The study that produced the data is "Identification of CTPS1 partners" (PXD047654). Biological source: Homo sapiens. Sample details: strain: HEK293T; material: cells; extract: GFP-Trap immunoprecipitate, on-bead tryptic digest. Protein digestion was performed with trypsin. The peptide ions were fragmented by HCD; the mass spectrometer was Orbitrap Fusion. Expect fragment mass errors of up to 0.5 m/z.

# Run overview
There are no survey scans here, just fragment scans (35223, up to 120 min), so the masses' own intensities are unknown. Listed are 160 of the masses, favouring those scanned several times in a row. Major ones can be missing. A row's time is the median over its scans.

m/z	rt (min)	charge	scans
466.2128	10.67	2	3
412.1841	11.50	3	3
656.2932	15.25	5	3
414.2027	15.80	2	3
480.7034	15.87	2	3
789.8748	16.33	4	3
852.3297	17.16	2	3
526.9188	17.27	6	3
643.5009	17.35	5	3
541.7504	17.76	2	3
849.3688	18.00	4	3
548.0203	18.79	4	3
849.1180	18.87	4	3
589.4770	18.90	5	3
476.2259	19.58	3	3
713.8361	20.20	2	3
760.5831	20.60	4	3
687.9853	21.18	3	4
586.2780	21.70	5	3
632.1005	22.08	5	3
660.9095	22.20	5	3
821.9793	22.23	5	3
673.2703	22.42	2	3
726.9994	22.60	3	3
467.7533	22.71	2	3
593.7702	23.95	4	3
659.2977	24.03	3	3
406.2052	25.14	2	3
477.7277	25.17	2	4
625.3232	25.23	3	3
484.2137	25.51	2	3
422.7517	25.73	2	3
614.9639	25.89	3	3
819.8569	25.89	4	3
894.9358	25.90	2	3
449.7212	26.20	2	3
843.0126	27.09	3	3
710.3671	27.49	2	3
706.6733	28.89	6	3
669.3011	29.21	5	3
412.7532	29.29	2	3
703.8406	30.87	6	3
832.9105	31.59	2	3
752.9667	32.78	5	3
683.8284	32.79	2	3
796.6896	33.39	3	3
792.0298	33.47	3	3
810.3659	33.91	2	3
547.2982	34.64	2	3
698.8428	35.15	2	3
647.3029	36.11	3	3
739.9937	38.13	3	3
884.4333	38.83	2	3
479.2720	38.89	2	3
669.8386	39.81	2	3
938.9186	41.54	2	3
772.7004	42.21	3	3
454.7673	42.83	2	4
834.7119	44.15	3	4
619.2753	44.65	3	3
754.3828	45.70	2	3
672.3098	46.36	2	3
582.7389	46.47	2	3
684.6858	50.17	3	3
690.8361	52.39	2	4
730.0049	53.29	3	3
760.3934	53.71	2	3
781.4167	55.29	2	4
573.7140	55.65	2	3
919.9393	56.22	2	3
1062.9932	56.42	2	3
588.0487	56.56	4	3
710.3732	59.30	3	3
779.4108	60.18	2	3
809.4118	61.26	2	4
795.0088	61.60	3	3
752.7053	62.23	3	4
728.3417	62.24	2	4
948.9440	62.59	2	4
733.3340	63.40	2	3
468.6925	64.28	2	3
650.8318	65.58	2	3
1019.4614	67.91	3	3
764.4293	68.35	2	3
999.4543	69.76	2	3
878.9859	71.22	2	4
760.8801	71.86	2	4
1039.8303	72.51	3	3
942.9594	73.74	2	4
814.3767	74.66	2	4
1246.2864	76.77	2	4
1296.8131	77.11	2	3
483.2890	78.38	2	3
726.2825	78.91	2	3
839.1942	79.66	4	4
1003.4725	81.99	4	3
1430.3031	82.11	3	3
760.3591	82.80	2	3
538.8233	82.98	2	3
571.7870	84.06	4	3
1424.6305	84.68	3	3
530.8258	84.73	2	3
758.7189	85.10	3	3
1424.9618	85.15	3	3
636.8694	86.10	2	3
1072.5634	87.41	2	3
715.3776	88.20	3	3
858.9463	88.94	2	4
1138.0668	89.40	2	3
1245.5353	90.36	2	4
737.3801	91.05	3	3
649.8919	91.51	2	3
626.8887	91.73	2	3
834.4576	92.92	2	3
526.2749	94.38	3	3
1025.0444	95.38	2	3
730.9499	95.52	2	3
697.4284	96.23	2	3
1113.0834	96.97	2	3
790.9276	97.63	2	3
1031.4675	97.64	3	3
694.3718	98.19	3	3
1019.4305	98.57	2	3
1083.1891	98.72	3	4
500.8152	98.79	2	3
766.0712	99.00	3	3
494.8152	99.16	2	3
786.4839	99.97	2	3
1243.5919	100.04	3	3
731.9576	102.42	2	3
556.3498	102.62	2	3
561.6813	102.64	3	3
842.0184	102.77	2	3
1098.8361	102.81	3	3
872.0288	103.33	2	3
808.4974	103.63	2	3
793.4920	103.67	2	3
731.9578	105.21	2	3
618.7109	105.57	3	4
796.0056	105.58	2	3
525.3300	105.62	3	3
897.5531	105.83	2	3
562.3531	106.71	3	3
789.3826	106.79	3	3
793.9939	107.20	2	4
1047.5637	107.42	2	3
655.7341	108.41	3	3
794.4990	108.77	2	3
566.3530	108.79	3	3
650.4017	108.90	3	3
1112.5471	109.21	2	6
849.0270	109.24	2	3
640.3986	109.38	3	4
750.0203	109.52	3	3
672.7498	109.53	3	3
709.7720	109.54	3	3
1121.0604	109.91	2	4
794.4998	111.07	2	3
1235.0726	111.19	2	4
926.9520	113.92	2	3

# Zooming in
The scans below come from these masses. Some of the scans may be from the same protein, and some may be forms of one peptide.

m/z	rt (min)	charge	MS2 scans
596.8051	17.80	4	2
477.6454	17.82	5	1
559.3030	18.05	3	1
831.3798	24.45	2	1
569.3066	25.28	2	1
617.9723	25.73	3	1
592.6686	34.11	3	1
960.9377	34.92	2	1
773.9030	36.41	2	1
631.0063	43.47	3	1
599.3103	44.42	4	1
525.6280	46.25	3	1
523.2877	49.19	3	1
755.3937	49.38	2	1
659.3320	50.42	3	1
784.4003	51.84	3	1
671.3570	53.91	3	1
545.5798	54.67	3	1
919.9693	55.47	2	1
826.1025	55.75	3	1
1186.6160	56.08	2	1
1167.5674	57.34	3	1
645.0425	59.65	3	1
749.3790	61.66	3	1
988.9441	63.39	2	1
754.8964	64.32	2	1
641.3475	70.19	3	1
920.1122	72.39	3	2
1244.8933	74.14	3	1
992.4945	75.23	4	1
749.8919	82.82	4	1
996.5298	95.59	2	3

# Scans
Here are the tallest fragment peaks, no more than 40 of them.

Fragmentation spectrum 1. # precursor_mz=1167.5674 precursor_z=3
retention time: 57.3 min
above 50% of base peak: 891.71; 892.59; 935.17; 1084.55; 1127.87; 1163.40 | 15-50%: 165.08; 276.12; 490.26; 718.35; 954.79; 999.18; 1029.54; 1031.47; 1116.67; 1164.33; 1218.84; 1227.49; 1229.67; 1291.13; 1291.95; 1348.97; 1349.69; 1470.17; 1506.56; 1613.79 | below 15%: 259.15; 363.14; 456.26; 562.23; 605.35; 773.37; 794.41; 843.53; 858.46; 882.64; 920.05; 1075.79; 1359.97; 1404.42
Matches:
1. FQSQADQDQQASGLQSPPSRDLSPTLIDNSAAK (prob. 0.99)
Source protein: CTTNBP2 N-terminal-like protein (CTTNBP2NL, Q9P2B4)
Annotation: 490.26: y5, 605.35: y6, 718.35: y7, 1029.54: y10, 1116.67: y11, 1229.67: y12, 794.41: y15^2, 891.71: y17^2, 935.17: y18^2, 999.18: y19^2, 1084.55: y21^2, 1127.87: y22^2, 1163.40: y23^2, 1291.13: y25^2, 1348.97: y26^2, 1470.17: y28^2, 276.12: b2, 363.14: b3, 562.23: b5, 1506.56: b28^2, 882.64: y17-18^2, 259.15: b2-17, 1031.47: b9-17, 1227.49: y24^2 or b23-18^2

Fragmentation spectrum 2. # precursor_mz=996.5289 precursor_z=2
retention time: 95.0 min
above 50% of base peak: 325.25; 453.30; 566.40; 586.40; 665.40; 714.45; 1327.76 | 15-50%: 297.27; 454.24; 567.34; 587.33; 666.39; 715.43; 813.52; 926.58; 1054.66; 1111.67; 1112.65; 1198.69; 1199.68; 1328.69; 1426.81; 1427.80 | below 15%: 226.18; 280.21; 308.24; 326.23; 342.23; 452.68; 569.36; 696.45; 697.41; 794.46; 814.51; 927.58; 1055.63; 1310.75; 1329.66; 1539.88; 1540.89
Matches:
1. QPLVQPEGSSSGGPGTKPLR (prob. 0.60)
Source protein: RalBP1-associated Eps domain-containing protein 2 (REPS2, Q8NFH8), if the peptide is right
Annotation: 665.40: y14^2, 1426.81: y15, 226.18: b2, 566.40: b5, 567.34: b5 iso1, 1427.80: y15 iso1

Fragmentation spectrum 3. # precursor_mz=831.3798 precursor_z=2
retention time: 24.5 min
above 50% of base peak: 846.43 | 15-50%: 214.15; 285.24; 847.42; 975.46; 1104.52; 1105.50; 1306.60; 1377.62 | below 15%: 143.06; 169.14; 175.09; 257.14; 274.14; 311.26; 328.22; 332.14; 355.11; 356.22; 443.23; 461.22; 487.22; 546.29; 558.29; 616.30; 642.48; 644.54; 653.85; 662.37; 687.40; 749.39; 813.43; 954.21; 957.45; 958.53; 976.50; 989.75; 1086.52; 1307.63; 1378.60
Matches:
1. AAAAAW(ox)EEPSSGNGTAR (prob. 0.90)
Source protein: Protein RCC2 (RCC2, Q9P258)
Annotation: 175.09: y1, 662.37: y7, 749.39: y8, 846.43: y9, 975.46: y10, 1104.52: y11, 1306.60: y12, 653.85: y12^2, 1377.62: y13, 143.06: b2, 214.15: b3, 285.24: b4, 356.22: b5, 687.40: b7, 957.45: y10-18, 1086.52: y11-18, 257.14: a4, 328.22: a5, 847.42: y9 iso1, 976.50: y10 iso1, 1105.50: y11 iso1, 1307.63: y12 iso1, 1378.60: y13 iso1

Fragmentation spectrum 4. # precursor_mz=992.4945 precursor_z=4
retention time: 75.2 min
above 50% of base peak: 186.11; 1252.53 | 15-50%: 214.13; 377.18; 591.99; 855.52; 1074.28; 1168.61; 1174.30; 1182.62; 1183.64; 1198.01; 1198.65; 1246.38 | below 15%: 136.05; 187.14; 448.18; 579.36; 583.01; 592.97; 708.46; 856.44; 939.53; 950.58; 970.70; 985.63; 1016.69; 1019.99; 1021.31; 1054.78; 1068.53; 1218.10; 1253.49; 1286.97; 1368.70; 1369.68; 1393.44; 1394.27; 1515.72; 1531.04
Matches:
1. NVYATTVGTPYKGGNLYHTDVSLFGEPTEFEYLRK (prob. 0.90)
Source protein: Golgin subfamily A member 4 (GOLGA4, Q13439)
Annotation: 579.36: y4, 708.46: y5, 855.52: y6, 1182.62: y9, 591.99: y9^2, 1368.70: y11, 1515.72: y12, 1531.04: y26^2, 1054.78: y27^3, 1174.30: y31^3, 1198.01: y32^3, 214.13: b2, 377.18: b3, 448.18: b4, 1019.99: b19^2, 1393.44: b26^2, 583.01: y9-18^2, 186.11: a2, 136.05: immonium Y, 856.44: y6 iso1, 1183.64: y9 iso1, 1369.68: y11 iso1

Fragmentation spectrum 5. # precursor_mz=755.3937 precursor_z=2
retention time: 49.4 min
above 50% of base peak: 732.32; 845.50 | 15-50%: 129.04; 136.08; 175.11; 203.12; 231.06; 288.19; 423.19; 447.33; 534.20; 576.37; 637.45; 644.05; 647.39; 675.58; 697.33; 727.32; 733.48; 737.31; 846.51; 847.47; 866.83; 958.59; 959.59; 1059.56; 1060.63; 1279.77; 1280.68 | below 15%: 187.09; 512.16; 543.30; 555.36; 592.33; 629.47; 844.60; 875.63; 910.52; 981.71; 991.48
Matches:
1. TEGYTIIGVEQTAK (prob. 0.99)
Source protein: tRNA (guanosine(18)-2'-O)-methyltransferase TARBP1 (TARBP1, Q13395)
Annotation: 447.33: y4, 576.37: y5, 675.58: y6, 732.32: y7, 845.50: y8, 958.59: y9, 1059.56: y10, 1279.77: y12, 231.06: b2, 288.19: b3, 129.04: y1-18, 534.20: b5-18, 647.39: b6-18, 203.12: a2, 423.19: a4, 136.08: immonium Y, 733.48: y7 iso1, 846.51: y8 iso1, 1060.63: y10 iso1, 1280.68: y12 iso1

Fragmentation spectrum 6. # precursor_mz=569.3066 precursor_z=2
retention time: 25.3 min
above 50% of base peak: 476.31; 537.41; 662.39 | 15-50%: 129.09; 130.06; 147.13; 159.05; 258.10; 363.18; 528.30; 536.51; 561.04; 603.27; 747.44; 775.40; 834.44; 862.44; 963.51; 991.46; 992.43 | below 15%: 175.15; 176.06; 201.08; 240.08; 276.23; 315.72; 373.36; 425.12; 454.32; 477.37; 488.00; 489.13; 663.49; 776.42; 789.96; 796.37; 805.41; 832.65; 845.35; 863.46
Matches:
1. RVGYWLSEK (prob. 0.99)
Source protein: Inositol-tetrakisphosphate 1-kinase (ITPK1, Q13572)
Annotation: 147.13: y1, 276.23: y2, 363.18: y3, 476.31: y4, 662.39: y5, 775.40: b6, 862.44: b7, 991.46: b8, 130.06: y1-17, 258.10: y2-18, 845.35: b7-17, 129.09: a1, 747.44: a6, 834.44: a7, 963.51: y8-18 or a8, 159.05: immonium W, 477.37: y4 iso1, 663.49: y5 iso1, 776.42: b6 iso1, 863.46: b7 iso1, 992.43: b8 iso1

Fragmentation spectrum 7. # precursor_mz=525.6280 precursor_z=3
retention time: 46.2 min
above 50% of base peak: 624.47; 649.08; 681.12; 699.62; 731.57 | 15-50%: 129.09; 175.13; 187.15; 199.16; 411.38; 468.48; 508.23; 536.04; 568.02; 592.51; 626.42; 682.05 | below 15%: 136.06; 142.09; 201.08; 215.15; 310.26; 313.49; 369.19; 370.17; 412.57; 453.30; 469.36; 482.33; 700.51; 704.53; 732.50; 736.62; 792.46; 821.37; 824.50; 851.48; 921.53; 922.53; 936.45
Matches:
1. LTILNDRGVGM(ox)LTR (prob. 0.99)
Source protein: Nck-associated protein 1 (NCKAP1, Q9Y2A7)
Annotation: 175.13: y1, 453.30: y8^2, 568.02: y10^2, 624.47: y11^2, 681.12: y12^2, 731.57: y13^2, 215.15: b2, 310.26: b3-18, 187.15: a2

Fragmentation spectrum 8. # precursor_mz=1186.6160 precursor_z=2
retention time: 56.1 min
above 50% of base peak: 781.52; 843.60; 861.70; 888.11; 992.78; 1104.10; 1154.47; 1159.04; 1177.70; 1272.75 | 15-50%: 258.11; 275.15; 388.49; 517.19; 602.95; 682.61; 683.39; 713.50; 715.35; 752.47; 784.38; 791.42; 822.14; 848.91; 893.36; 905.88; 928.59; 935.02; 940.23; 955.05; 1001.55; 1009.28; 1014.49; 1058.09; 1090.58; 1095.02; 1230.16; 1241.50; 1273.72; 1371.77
Matches:
1. ISQEKEQQESLALEELELQK (prob. 0.90)
Source protein: Golgin subfamily A member 4 (GOLGA4, Q13439)
Annotation: 275.15: y2, 517.19: y4, 1001.55: y8, 1272.75: y11, 715.35: b6, 1371.77: b12, 928.59: b16^2, 258.11: y2-17, 1177.70: parent-18^2, 1273.72: y11 iso1

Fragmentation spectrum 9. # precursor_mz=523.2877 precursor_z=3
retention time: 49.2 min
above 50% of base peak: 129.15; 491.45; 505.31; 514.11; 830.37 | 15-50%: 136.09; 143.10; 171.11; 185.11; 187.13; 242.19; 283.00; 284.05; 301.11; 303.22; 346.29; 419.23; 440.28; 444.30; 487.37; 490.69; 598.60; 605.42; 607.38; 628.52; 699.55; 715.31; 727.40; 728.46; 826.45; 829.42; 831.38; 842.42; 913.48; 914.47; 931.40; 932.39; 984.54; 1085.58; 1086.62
Matches:
1. VAALQTAADAFYKAK (prob. 0.99)
Source protein: Vacuolar protein sorting-associated protein 16 homolog (VPS16, Q9H269)
Annotation: 346.29: y3, 727.40: y6, 842.42: y7, 913.48: y8, 984.54: y9, 1085.58: y10, 607.38: y11^2, 699.55: y13^2, 490.69: y14^3, 171.11: b2, 242.19: b3, 129.15: y1-18, 143.10: a2, 136.09: immonium Y, 914.47: y8 iso1, 1086.62: y10 iso1

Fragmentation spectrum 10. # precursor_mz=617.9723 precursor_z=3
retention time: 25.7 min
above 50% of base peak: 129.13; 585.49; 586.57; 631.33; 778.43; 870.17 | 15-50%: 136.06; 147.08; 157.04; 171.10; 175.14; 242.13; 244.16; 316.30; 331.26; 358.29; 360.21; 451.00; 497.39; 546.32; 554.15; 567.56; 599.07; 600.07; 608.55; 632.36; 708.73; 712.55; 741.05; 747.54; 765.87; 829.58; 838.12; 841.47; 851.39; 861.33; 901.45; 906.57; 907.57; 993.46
Matches:
1. IGSNGVEM(ox)AAKFPSGSQR (prob. 0.90)
Source protein: Splicing regulator SDE2 (SDE2, Q6IQ49)
Annotation: 175.14: y1, 631.33: y6, 316.30: y6^2, 778.43: y7, 906.57: y8, 712.55: y13^2, 741.05: y14^2, 841.47: y16^2, 870.17: y17^2, 171.10: b2, 157.04: y1-18, 632.36: y6 iso1, 907.57: y8 iso1

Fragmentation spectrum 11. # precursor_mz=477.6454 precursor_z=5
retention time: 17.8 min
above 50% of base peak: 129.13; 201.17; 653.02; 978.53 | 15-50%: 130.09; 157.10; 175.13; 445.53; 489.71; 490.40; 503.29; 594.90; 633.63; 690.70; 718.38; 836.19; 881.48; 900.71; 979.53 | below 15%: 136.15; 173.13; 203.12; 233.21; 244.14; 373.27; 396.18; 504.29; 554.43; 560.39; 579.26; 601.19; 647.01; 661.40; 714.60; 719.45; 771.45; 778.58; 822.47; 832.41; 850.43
Matches:
1. LSDIGVEDKSSFKPYSKPGSDK (prob. 0.99)
Source protein: Zinc finger protein 503 (ZNF503, Q96F45)
Annotation: 175.13: y3^2, 503.29: y5, 718.38: y7, 881.48: y8, 978.53: y9, 489.71: y9^2, 714.60: y13^2, 778.58: y14^2, 836.19: y15^2, 900.71: y16^2, 653.02: y18^3, 690.70: y19^3, 201.17: b2, 129.13: y1-18, 244.14: y2-18, 173.13: a2, 136.15: immonium Y, 504.29: y5 iso1, 719.45: y7 iso1, 979.53: y9 iso1

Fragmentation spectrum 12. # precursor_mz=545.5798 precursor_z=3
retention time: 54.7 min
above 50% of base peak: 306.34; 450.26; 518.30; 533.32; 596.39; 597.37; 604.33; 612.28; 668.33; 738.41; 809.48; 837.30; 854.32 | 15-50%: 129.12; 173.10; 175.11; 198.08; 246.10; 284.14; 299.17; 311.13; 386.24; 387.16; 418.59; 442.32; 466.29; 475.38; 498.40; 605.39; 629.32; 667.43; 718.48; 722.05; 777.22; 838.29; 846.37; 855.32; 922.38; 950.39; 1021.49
Matches:
1. DSPAHEVTGSGGAYMR (prob. 0.90)
Source protein: Equilibrative nucleoside transporter 4 (SLC29A4, Q7RTT9)
Annotation: 306.34: y2, 597.37: y5, 299.17: y5^2, 450.26: y9^2, 668.33: y13^2, 837.30: b8, 718.48: b7-18, 722.05: b15-18^2, 175.11: y1 or a2, 838.29: b8 iso1

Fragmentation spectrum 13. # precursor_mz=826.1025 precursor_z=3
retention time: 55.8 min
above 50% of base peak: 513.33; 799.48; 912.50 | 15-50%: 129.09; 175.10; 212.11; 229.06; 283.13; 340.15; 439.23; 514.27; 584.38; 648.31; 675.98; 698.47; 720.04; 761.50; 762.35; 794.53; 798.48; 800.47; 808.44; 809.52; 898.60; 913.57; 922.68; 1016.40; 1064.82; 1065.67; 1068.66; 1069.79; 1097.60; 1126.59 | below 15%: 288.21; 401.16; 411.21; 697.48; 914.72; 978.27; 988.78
Matches:
1. EVLSQGQQQGAPNAGVITNAPLQR (prob. 0.90)
Source protein: Coiled-coil domain-containing protein R3HCC1L (R3HCC1L, Q7Z5L2)
Annotation: 175.10: y1, 513.33: y4, 584.38: y5, 698.47: y6, 799.48: y7, 912.50: y8, 1068.66: y10, 675.98: y13^2, 229.06: b2, 1126.59: b11, 411.21: b4-18, 514.27: y4 iso1, 800.47: y7 iso1, 913.57: y8 iso1, 1069.79: y10 iso1

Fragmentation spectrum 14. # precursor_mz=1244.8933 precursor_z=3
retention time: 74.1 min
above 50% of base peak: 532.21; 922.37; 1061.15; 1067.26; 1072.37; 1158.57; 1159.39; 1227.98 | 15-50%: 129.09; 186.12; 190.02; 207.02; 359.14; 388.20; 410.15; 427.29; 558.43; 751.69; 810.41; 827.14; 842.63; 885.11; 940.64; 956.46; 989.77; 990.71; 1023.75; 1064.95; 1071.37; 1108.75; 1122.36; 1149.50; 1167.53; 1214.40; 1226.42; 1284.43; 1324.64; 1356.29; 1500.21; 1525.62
Matches:
1. AGGAGFGTDGDDQEAINEAISVKQEVTDM(ox)NYPSNKS with an M+1 precursor (prob. 0.85)
Source protein: NAD-dependent protein deacetylase sirtuin-1 (SIRT1, Q96EB6)
Annotation: 532.21: y5, 956.46: y8, 1071.37: y9, 1227.98: y22^2, 1356.29: y24^2, 1072.37: y29^3, 1159.39: y32^3, 129.09: b2, 186.12: b3, 1149.50: b13, 751.69: y20-18^3 or y20-17^3

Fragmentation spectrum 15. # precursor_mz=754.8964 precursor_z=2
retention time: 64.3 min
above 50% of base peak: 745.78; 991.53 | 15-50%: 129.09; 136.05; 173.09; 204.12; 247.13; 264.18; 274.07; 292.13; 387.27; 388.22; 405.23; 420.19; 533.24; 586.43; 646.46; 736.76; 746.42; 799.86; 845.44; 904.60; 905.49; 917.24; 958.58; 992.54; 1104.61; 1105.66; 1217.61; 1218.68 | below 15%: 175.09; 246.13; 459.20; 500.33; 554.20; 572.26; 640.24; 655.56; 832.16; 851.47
Matches:
1. QYIISEELISEGK (prob. 0.99)
Source protein: ADP-sugar pyrophosphatase (NUDT5, Q9UKK9)
Annotation: 204.12: y2, 420.19: y4, 533.24: y5, 646.46: y6, 904.60: y8, 991.53: y9, 1104.61: y10, 1217.61: y11, 292.13: b2, 405.23: b3, 129.09: y1-18, 274.07: b2-18, 387.27: b3-18, 388.22: b3-17, 500.33: b4-18, 845.44: b7-18, 958.58: b8-18, 264.18: a2, 745.78: parent-18^2, 136.05: immonium Y, 992.54: y9 iso1, 1105.66: y10 iso1, 1218.68: y11 iso1

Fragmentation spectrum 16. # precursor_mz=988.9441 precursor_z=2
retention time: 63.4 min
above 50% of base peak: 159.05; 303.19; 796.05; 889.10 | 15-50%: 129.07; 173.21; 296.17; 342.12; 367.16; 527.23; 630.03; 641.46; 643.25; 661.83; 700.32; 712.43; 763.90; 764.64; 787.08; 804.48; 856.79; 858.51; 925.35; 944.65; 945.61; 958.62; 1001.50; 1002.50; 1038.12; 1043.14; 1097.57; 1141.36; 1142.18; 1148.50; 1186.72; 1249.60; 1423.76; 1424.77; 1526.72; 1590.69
Matches:
1. TVWPDETM(ox)GPFGPQDQR (prob. 0.99)
Source protein: Cobalamin trafficking protein CblD (MMADHC, Q9H3L0)
Annotation: 303.19: y2, 643.25: y5, 700.32: y6, 944.65: y8, 1001.50: y9, 1148.50: y10, 1249.60: y11, 1590.69: y14, 796.05: y14^2, 889.10: y15^2, 787.08: y14-18^2, 173.21: a2, 159.05: immonium W, 945.61: y8 iso1, 1002.50: y9 iso1

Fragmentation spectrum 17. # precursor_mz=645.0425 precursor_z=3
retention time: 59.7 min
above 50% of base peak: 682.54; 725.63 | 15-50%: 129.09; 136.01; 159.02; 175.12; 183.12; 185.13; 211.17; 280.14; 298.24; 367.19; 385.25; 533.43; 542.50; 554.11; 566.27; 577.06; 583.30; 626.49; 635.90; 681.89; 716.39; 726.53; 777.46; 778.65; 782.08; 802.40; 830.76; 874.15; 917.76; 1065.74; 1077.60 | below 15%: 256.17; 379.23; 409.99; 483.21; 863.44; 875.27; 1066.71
Matches:
1. VSSPLSPLSPGIKSPTIPR (prob. 0.99)
Source protein: CTTNBP2 N-terminal-like protein (CTTNBP2NL, Q9P2B4)
Annotation: 175.12: y1, 385.25: y3, 583.30: y5, 1065.74: y10, 533.43: y10^2, 577.06: y11^2, 681.89: y13^2, 725.63: y14^2, 782.08: y15^2, 830.76: y16^2, 554.11: y16^3, 874.15: y17^2, 917.76: y18^2, 483.21: b10^2, 367.19: y3-18, 566.27: y5-17, 256.17: b3-18, 159.02: a2, 716.39: y14-18^2 or b15-17^2, 1066.71: y10 iso1

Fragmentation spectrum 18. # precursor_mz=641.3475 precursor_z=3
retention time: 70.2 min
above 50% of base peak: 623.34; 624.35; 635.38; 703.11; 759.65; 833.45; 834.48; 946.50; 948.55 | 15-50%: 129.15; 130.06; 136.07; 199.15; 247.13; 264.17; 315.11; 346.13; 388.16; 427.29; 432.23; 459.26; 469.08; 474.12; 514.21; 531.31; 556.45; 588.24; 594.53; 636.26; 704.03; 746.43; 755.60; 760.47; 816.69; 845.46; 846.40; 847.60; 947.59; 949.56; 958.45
Matches:
1. QYIISEELISEGKWVK (prob. 0.90)
Source protein: ADP-sugar pyrophosphatase (NUDT5, Q9UKK9)
Annotation: 432.23: y3, 746.43: y6, 833.45: y7, 946.50: y8, 474.12: y8^2, 703.11: y12^2, 469.08: y12^3, 759.65: y13^2, 129.15: y1-18, 588.24: b5-17, 264.17: a2, 635.38: parent-18^3, 136.07: immonium Y, 947.59: y8 iso1

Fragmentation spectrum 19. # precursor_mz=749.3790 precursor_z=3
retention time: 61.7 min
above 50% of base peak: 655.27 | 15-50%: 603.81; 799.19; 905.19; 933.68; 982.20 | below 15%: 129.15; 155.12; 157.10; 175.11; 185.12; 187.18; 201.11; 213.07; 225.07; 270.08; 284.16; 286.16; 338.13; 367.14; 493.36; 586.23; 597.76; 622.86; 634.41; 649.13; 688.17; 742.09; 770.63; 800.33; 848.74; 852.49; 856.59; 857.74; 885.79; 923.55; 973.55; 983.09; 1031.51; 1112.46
Matches:
1. LAVPGPDGGGGTGPWWAAGGRGPR (prob. 0.90)
Source protein: NAD(+) hydrolase SARM1 (SARM1, Q6SZW1)
Annotation: 175.11: y1, 634.41: y12^2, 742.09: y15^2, 770.63: y16^2, 799.19: y17^2, 856.59: y18^2, 905.19: y19^2, 603.81: y19^3, 933.68: y20^2, 622.86: y20^3, 982.20: y21^2, 655.27: y21^3, 1031.51: y22^2, 688.17: y22^3, 185.12: b2, 284.16: b3

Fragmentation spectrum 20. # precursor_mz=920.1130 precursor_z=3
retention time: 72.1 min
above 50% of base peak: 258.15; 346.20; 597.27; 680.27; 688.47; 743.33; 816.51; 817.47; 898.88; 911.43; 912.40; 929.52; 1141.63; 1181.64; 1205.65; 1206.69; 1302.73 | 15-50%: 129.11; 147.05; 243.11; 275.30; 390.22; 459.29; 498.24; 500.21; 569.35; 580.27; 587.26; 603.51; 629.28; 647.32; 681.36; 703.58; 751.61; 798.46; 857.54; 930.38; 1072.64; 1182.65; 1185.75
Matches:
1. LEQEENPGNDNVTIM(ox)ELQTQLAQK (prob. 0.99)
Source protein: Golgin subfamily A member 4 (GOLGA4, Q13439)
Annotation: 147.05: y1, 275.30: y2, 346.20: y3, 459.29: y4, 587.26: y5, 688.47: y6, 816.51: y7, 929.52: y8, 1205.65: y10, 603.51: y10^2, 243.11: b2, 500.21: b4, 629.28: b5, 743.33: b6, 129.11: y1-18, 569.35: y5-18, 1141.63: b20-18^2, 817.47: y7 iso1, 1206.69: y10 iso1

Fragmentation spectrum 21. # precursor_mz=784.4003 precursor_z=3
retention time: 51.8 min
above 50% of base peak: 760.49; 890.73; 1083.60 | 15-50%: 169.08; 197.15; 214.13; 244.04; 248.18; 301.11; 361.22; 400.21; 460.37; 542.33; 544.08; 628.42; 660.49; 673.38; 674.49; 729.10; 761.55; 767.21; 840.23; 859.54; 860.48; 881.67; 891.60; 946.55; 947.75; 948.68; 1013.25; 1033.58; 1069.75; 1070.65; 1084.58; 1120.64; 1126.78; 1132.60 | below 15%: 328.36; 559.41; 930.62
Matches:
1. VNNEDPFRSATSSSVSNVVITK (prob. 0.99)
Source protein: Epidermal growth factor receptor substrate 15 (EPS15, P42566)
Annotation: 248.18: y2, 361.22: y3, 460.37: y4, 559.41: y5, 673.38: y6, 760.49: y7, 859.54: y8, 946.55: y9, 1033.58: y10, 1120.64: y11, 890.73: y17^2, 947.75: y18^2, 1069.75: y20^2, 1126.78: y21^2, 214.13: b2, 840.23: b16^2, 542.33: y5-17, 881.67: y17-18^2, 197.15: b2-17, 761.55: y7 iso1, 860.48: y8 iso1

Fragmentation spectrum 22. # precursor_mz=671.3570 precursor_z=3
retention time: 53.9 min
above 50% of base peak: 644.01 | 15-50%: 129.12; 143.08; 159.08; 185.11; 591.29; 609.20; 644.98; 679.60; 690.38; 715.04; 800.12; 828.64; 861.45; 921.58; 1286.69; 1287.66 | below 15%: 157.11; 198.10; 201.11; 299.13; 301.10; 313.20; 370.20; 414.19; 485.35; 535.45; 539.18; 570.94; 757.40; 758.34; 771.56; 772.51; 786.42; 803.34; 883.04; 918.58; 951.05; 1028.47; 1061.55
Matches:
1. AVWGGLAAPGASLGSGRVEEK (prob. 0.90)
Source protein: tRNA (guanosine(18)-2'-O)-methyltransferase TARBP1 (TARBP1, Q13395)
Annotation: 861.45: y8, 1061.55: y10, 1286.69: y13, 644.01: y13^2, 679.60: y14^2, 715.04: y15^2, 771.56: y16^2, 800.12: y17^2, 828.64: y18^2, 921.58: y19^2, 414.19: b4, 129.12: y1-18, 786.42: y7-18, 143.08: a2, 159.08: immonium W, 1287.66: y13 iso1

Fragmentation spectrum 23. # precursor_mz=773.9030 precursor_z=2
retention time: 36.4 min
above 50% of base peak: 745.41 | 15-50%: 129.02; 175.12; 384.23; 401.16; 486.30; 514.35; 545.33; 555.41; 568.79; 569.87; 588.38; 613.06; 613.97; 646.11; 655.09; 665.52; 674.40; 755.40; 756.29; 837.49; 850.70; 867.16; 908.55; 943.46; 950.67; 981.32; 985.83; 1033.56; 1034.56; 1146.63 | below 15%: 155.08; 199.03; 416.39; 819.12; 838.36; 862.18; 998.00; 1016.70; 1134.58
Matches:
1. (ac)-ASPGAGRAPPELPER (prob. 0.90)
Source protein: EEF1A lysine methyltransferase 4 (EEF1AKMT4, P0DPD7) (or a close relative)
Annotation: 175.12: y1, 401.16: y3, 514.35: y4, 837.49: y7, 908.55: y8, 1033.56: b11, 1146.63: b12, 384.23: y3-17, 838.36: y7 iso1, 1034.56: b11 iso1

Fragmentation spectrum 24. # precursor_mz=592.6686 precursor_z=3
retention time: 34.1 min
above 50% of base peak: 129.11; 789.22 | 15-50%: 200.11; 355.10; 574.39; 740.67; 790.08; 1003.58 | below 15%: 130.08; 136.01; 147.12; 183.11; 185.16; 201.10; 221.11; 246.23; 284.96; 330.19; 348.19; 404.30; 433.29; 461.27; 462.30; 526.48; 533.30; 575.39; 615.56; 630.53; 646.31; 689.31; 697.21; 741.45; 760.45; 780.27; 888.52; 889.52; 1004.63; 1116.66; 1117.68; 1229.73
Matches:
1. AKPSYLIDKNLESAVK (prob. 0.99)
Source protein: Nck-associated protein 1 (NCKAP1, Q9Y2A7)
Annotation: 147.12: y1, 246.23: y2, 404.30: y4, 533.30: y5, 646.31: y6, 760.45: y7, 1003.58: y9, 1116.66: y10, 1229.73: y11, 615.56: y11^2, 697.21: y12^2, 740.67: y13^2, 789.22: y14^2, 526.48: y14^3, 200.11: b2, 129.11: y1-18, 183.11: b2-17, 780.27: y14-18^2 or y14-17^2, 136.01: immonium Y, 1004.63: y9 iso1, 1117.68: y10 iso1

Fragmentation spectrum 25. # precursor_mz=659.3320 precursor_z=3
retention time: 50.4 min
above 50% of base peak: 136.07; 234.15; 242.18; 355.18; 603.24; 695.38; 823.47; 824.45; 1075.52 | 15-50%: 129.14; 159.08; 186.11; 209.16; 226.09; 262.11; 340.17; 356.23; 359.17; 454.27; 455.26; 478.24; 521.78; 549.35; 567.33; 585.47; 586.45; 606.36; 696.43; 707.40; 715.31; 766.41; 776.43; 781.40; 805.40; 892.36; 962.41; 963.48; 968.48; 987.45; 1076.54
Matches:
1. NFGPKGFGYGQGAGALVHAQ (prob. 0.90)
Source protein: Cysteine and glycine-rich protein 2 (CSRP2, Q16527)
Annotation: 355.18: y3, 454.27: y4, 567.33: y5, 695.38: y7, 766.41: y8, 823.47: y9, 586.45: y12^2, 262.11: b2, 805.40: b8, 968.48: b9, 129.14: y1-18, 549.35: y5-18, 234.15: a2, 136.07: immonium Y, 356.23: y3 iso1, 696.43: y7 iso1

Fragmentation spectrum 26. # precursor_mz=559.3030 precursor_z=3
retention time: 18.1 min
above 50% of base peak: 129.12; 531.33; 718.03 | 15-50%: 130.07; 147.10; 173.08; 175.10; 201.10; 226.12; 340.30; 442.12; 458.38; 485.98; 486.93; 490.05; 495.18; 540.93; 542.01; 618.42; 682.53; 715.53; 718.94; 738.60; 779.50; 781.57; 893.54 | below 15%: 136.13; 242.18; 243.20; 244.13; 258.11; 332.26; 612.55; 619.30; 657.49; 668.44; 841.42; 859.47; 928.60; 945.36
Matches:
1. LKAEMDEQIKTIEK (prob. 0.99)
Source protein: Golgin subfamily A member 4 (GOLGA4, Q13439)
Annotation: 147.10: y1, 490.05: y4, 618.42: y5, 859.47: y7, 495.18: y8^2, 682.53: y11^2, 718.03: y12^2, 242.18: b2, 442.12: b4, 945.36: b8, 129.12: y1-18, 258.11: y2-18

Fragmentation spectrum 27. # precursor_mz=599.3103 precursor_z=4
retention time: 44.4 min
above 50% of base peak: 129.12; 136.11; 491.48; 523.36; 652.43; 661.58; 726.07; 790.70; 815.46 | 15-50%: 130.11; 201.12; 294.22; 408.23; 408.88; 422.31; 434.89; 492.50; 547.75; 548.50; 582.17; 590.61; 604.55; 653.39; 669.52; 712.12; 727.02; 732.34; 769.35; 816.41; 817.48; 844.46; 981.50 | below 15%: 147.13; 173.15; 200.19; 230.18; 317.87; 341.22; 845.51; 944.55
Matches:
1. LSAKEDSIHILNEEYETKFK (prob. 0.99)
Source protein: Golgin subfamily A member 4 (GOLGA4, Q13439)
Annotation: 147.13: y1, 294.22: y2, 422.31: y3, 523.36: y4, 652.43: y5, 815.46: y6, 408.23: y6^2, 944.55: y7, 732.34: y18^3, 201.12: b2, 844.46: b8, 981.50: b9, 491.48: b9^2, 547.75: b10^2, 604.55: b11^2, 661.58: b12^2, 726.07: b13^2, 790.70: b14^2, 129.12: y1-18, 173.15: a2, 136.11: immonium Y, 653.39: y5 iso1, 816.41: y6 iso1, 845.51: b8 iso1

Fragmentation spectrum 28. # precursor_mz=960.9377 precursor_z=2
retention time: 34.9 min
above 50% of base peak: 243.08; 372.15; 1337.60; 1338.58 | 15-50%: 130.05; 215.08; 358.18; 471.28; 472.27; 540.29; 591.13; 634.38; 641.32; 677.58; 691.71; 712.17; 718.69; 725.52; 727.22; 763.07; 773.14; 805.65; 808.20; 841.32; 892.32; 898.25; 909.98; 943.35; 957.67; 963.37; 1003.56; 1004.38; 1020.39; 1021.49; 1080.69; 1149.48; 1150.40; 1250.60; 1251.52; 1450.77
Matches:
1. LEEVLSTEGAEENGNSDK (prob. 0.99)
Source protein: Protein phosphatase 1G (PPM1G, O15355)
Annotation: 634.38: y6, 892.32: y8, 963.37: y9, 1020.39: y10, 1149.48: y11, 1250.60: y12, 1337.60: y13, 1450.77: y14, 243.08: b2, 372.15: b3, 471.28: b4, 130.05: y1-17, 215.08: a2, 1251.52: y12 iso1, 1338.58: y13 iso1

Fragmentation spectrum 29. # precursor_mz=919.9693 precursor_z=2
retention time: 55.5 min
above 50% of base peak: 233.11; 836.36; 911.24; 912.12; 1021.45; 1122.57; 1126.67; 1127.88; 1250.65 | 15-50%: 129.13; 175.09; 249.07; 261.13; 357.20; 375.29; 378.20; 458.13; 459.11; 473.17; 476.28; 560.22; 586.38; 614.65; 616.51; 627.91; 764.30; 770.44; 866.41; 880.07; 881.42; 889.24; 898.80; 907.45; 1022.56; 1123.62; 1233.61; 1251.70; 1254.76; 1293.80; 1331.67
Matches:
1. M(ox)LNTLQTNAGYLEQVK (prob. 0.99)
Source protein: Folylpolyglutamate synthase, mitochondrial (FPGS, Q05932)
Annotation: 616.51: y5, 836.36: y7, 907.45: y8, 1021.45: y9, 1122.57: y10, 1250.65: y11, 261.13: b2, 375.29: b3, 476.28: b4, 129.13: y1-18, 357.20: b3-18, 458.13: b4-18, 459.11: b4-17, 233.11: a2, 911.24: parent-18^2, 1022.56: y9 iso1, 1123.62: y10 iso1, 1251.70: y11 iso1

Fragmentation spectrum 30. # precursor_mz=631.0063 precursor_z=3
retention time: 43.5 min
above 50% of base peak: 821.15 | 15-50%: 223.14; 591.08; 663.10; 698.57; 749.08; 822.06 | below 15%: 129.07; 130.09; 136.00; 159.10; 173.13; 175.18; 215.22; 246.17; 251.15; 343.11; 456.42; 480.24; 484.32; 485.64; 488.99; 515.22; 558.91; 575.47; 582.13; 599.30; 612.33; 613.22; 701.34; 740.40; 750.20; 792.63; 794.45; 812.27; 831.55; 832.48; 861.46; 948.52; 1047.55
Matches:
1. SYGSTASVRAPLGAGVIER (prob. 0.99)
Source protein: LysM and putative peptidoglycan-binding domain-containing protein 2 (LYSMD2, Q8IV50)
Annotation: 175.18: y1, 701.34: y7, 456.42: y9^2, 663.10: y13^2, 698.57: y14^2, 749.08: y15^2, 792.63: y16^2, 821.15: y17^2, 251.15: b2, 794.45: b17^2, 223.14: a2, 136.00: immonium Y

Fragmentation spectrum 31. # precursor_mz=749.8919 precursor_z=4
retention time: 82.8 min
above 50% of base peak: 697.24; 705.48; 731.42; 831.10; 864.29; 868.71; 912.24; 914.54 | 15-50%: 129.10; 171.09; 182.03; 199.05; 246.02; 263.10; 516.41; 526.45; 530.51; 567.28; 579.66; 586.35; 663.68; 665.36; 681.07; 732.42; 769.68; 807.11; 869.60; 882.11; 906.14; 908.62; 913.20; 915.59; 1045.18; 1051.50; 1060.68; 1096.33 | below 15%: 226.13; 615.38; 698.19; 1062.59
Matches:
1. DM(ox)GSVALDAGTAKDSLSPVLHPSDLILTR with an M+1 precursor (prob. 0.90)
Source protein: GPN-loop GTPase 1 (GPN1, Q9HCN4)
Annotation: 615.38: y5, 914.54: y8, 1051.50: y9, 526.45: y9^2, 681.07: y12^2, 882.11: y16^2, 1060.68: y20^2, 1096.33: y21^2, 731.42: y21^3, 769.68: y22^3, 831.10: y24^3, 912.24: y27^3, 263.10: b2, 915.59: y8 iso1

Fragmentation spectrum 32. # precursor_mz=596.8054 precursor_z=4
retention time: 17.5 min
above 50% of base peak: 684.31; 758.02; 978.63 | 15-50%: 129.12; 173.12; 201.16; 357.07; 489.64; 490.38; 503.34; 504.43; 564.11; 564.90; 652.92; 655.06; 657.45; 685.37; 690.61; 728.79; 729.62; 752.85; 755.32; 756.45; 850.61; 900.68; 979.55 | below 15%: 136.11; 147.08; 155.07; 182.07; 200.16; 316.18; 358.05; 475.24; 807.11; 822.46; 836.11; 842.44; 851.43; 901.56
The same neutral mass as scan 11, at another charge and at about the same time. Shared peaks include that scan's b2, y5, y15^2, y16^2, y18^3 and y19^3.
Matches:
1. LSDIGVEDKSSFKPYSKPGSDK (prob. 0.90)
Source protein: Zinc finger protein 503 (ZNF503, Q96F45)
Annotation: 147.08: y1, 503.34: y5, 836.11: y15^2, 900.68: y16^2, 652.92: y18^3, 690.61: y19^3, 728.79: y20^3, 758.02: y21^3, 201.16: b2, 316.18: b3, 752.85: b14^2, 129.12: y1-18, 173.12: a2, 978.63: y9 or y18^2, 136.11: immonium Y

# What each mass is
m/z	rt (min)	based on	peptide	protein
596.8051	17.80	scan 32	LSDIGVEDKSSFKPYSKPGSDK	ZNF503
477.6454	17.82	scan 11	LSDIGVEDKSSFKPYSKPGSDK	ZNF503
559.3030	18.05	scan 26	LKAEMDEQIKTIEK	GOLGA4
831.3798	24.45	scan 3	AAAAAW(ox)EEPSSGNGTAR	RCC2
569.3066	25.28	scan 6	RVGYWLSEK	ITPK1
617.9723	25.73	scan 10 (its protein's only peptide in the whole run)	IGSNGVEM(ox)AAKFPSGSQR	SDE2 (rests on one peptide)
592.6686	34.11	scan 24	AKPSYLIDKNLESAVK	NCKAP1
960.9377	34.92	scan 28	LEEVLSTEGAEENGNSDK	PPM1G
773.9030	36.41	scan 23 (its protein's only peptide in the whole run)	(ac)-ASPGAGRAPPELPER	EEF1AKMT4 (or a close relative) (rests on one peptide)
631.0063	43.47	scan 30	SYGSTASVRAPLGAGVIER	LYSMD2
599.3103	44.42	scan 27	LSAKEDSIHILNEEYETKFK	GOLGA4
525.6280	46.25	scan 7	LTILNDRGVGM(ox)LTR	NCKAP1
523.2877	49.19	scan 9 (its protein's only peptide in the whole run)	VAALQTAADAFYKAK	VPS16 (rests on one peptide)
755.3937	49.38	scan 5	TEGYTIIGVEQTAK	TARBP1
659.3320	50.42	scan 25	NFGPKGFGYGQGAGALVHAQ	CSRP2
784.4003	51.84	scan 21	VNNEDPFRSATSSSVSNVVITK	EPS15
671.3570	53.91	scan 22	AVWGGLAAPGASLGSGRVEEK	TARBP1
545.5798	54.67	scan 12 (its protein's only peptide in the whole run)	DSPAHEVTGSGGAYMR	SLC29A4 (rests on one peptide)
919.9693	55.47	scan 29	M(ox)LNTLQTNAGYLEQVK	FPGS
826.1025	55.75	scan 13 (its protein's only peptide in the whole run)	EVLSQGQQQGAPNAGVITNAPLQR	R3HCC1L (rests on one peptide)
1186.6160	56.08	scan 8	ISQEKEQQESLALEELELQK	GOLGA4
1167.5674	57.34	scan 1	FQSQADQDQQASGLQSPPSRDLSPTLIDNSAAK	CTTNBP2NL
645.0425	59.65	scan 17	VSSPLSPLSPGIKSPTIPR	CTTNBP2NL
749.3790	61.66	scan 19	LAVPGPDGGGGTGPWWAAGGRGPR	SARM1
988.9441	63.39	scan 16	TVWPDETM(ox)GPFGPQDQR	MMADHC
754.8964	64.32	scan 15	QYIISEELISEGK	NUDT5
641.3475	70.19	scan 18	QYIISEELISEGKWVK	NUDT5
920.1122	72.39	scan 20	LEQEENPGNDNVTIM(ox)ELQTQLAQK	GOLGA4
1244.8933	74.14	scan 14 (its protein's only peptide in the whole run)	AGGAGFGTDGDDQEAINEAISVKQEVTDM(ox)NYPSNKS with an M+1 precursor	SIRT1 (rests on one peptide)
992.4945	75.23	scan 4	NVYATTVGTPYKGGNLYHTDVSLFGEPTEFEYLRK	GOLGA4
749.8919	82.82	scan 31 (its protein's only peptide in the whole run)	DM(ox)GSVALDAGTAKDSLSPVLHPSDLILTR with an M+1 precursor	GPN1 (rests on one peptide)
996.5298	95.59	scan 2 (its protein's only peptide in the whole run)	QPLVQPEGSSSGGPGTKPLR (uncertain)	REPS2, if the peptide is right (rests on one peptide)

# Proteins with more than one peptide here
- Scans 1 and 17: 2 peptides of CTTNBP2 N-terminal-like protein (CTTNBP2NL, Q9P2B4). These scans cover residues 466-498 and 555-573 of its 639 residues.
- Scans 4, 8, 20, 26 and 27: 5 peptides of Golgin subfamily A member 4 (GOLGA4, Q13439). These scans cover residues 433-446, 525-544, 931-950, 2092-2115 and 2146-2180 of its 2230 residues.
- Scans 5 and 22: 2 peptides of tRNA (guanosine(18)-2'-O)-methyltransferase TARBP1 (TARBP1, Q13395). These scans cover residues 209-229 and 1535-1548 of its 1621 residues.
- Scans 7 and 24: 2 peptides of Nck-associated protein 1 (NCKAP1, Q9Y2A7). These scans cover residues 17-30 and 43-58 of its 1128 residues.
- Scans 15 and 18: 2 peptides of ADP-sugar pyrophosphatase (NUDT5, Q9UKK9). These scans cover residues 15-30 of its 219 residues.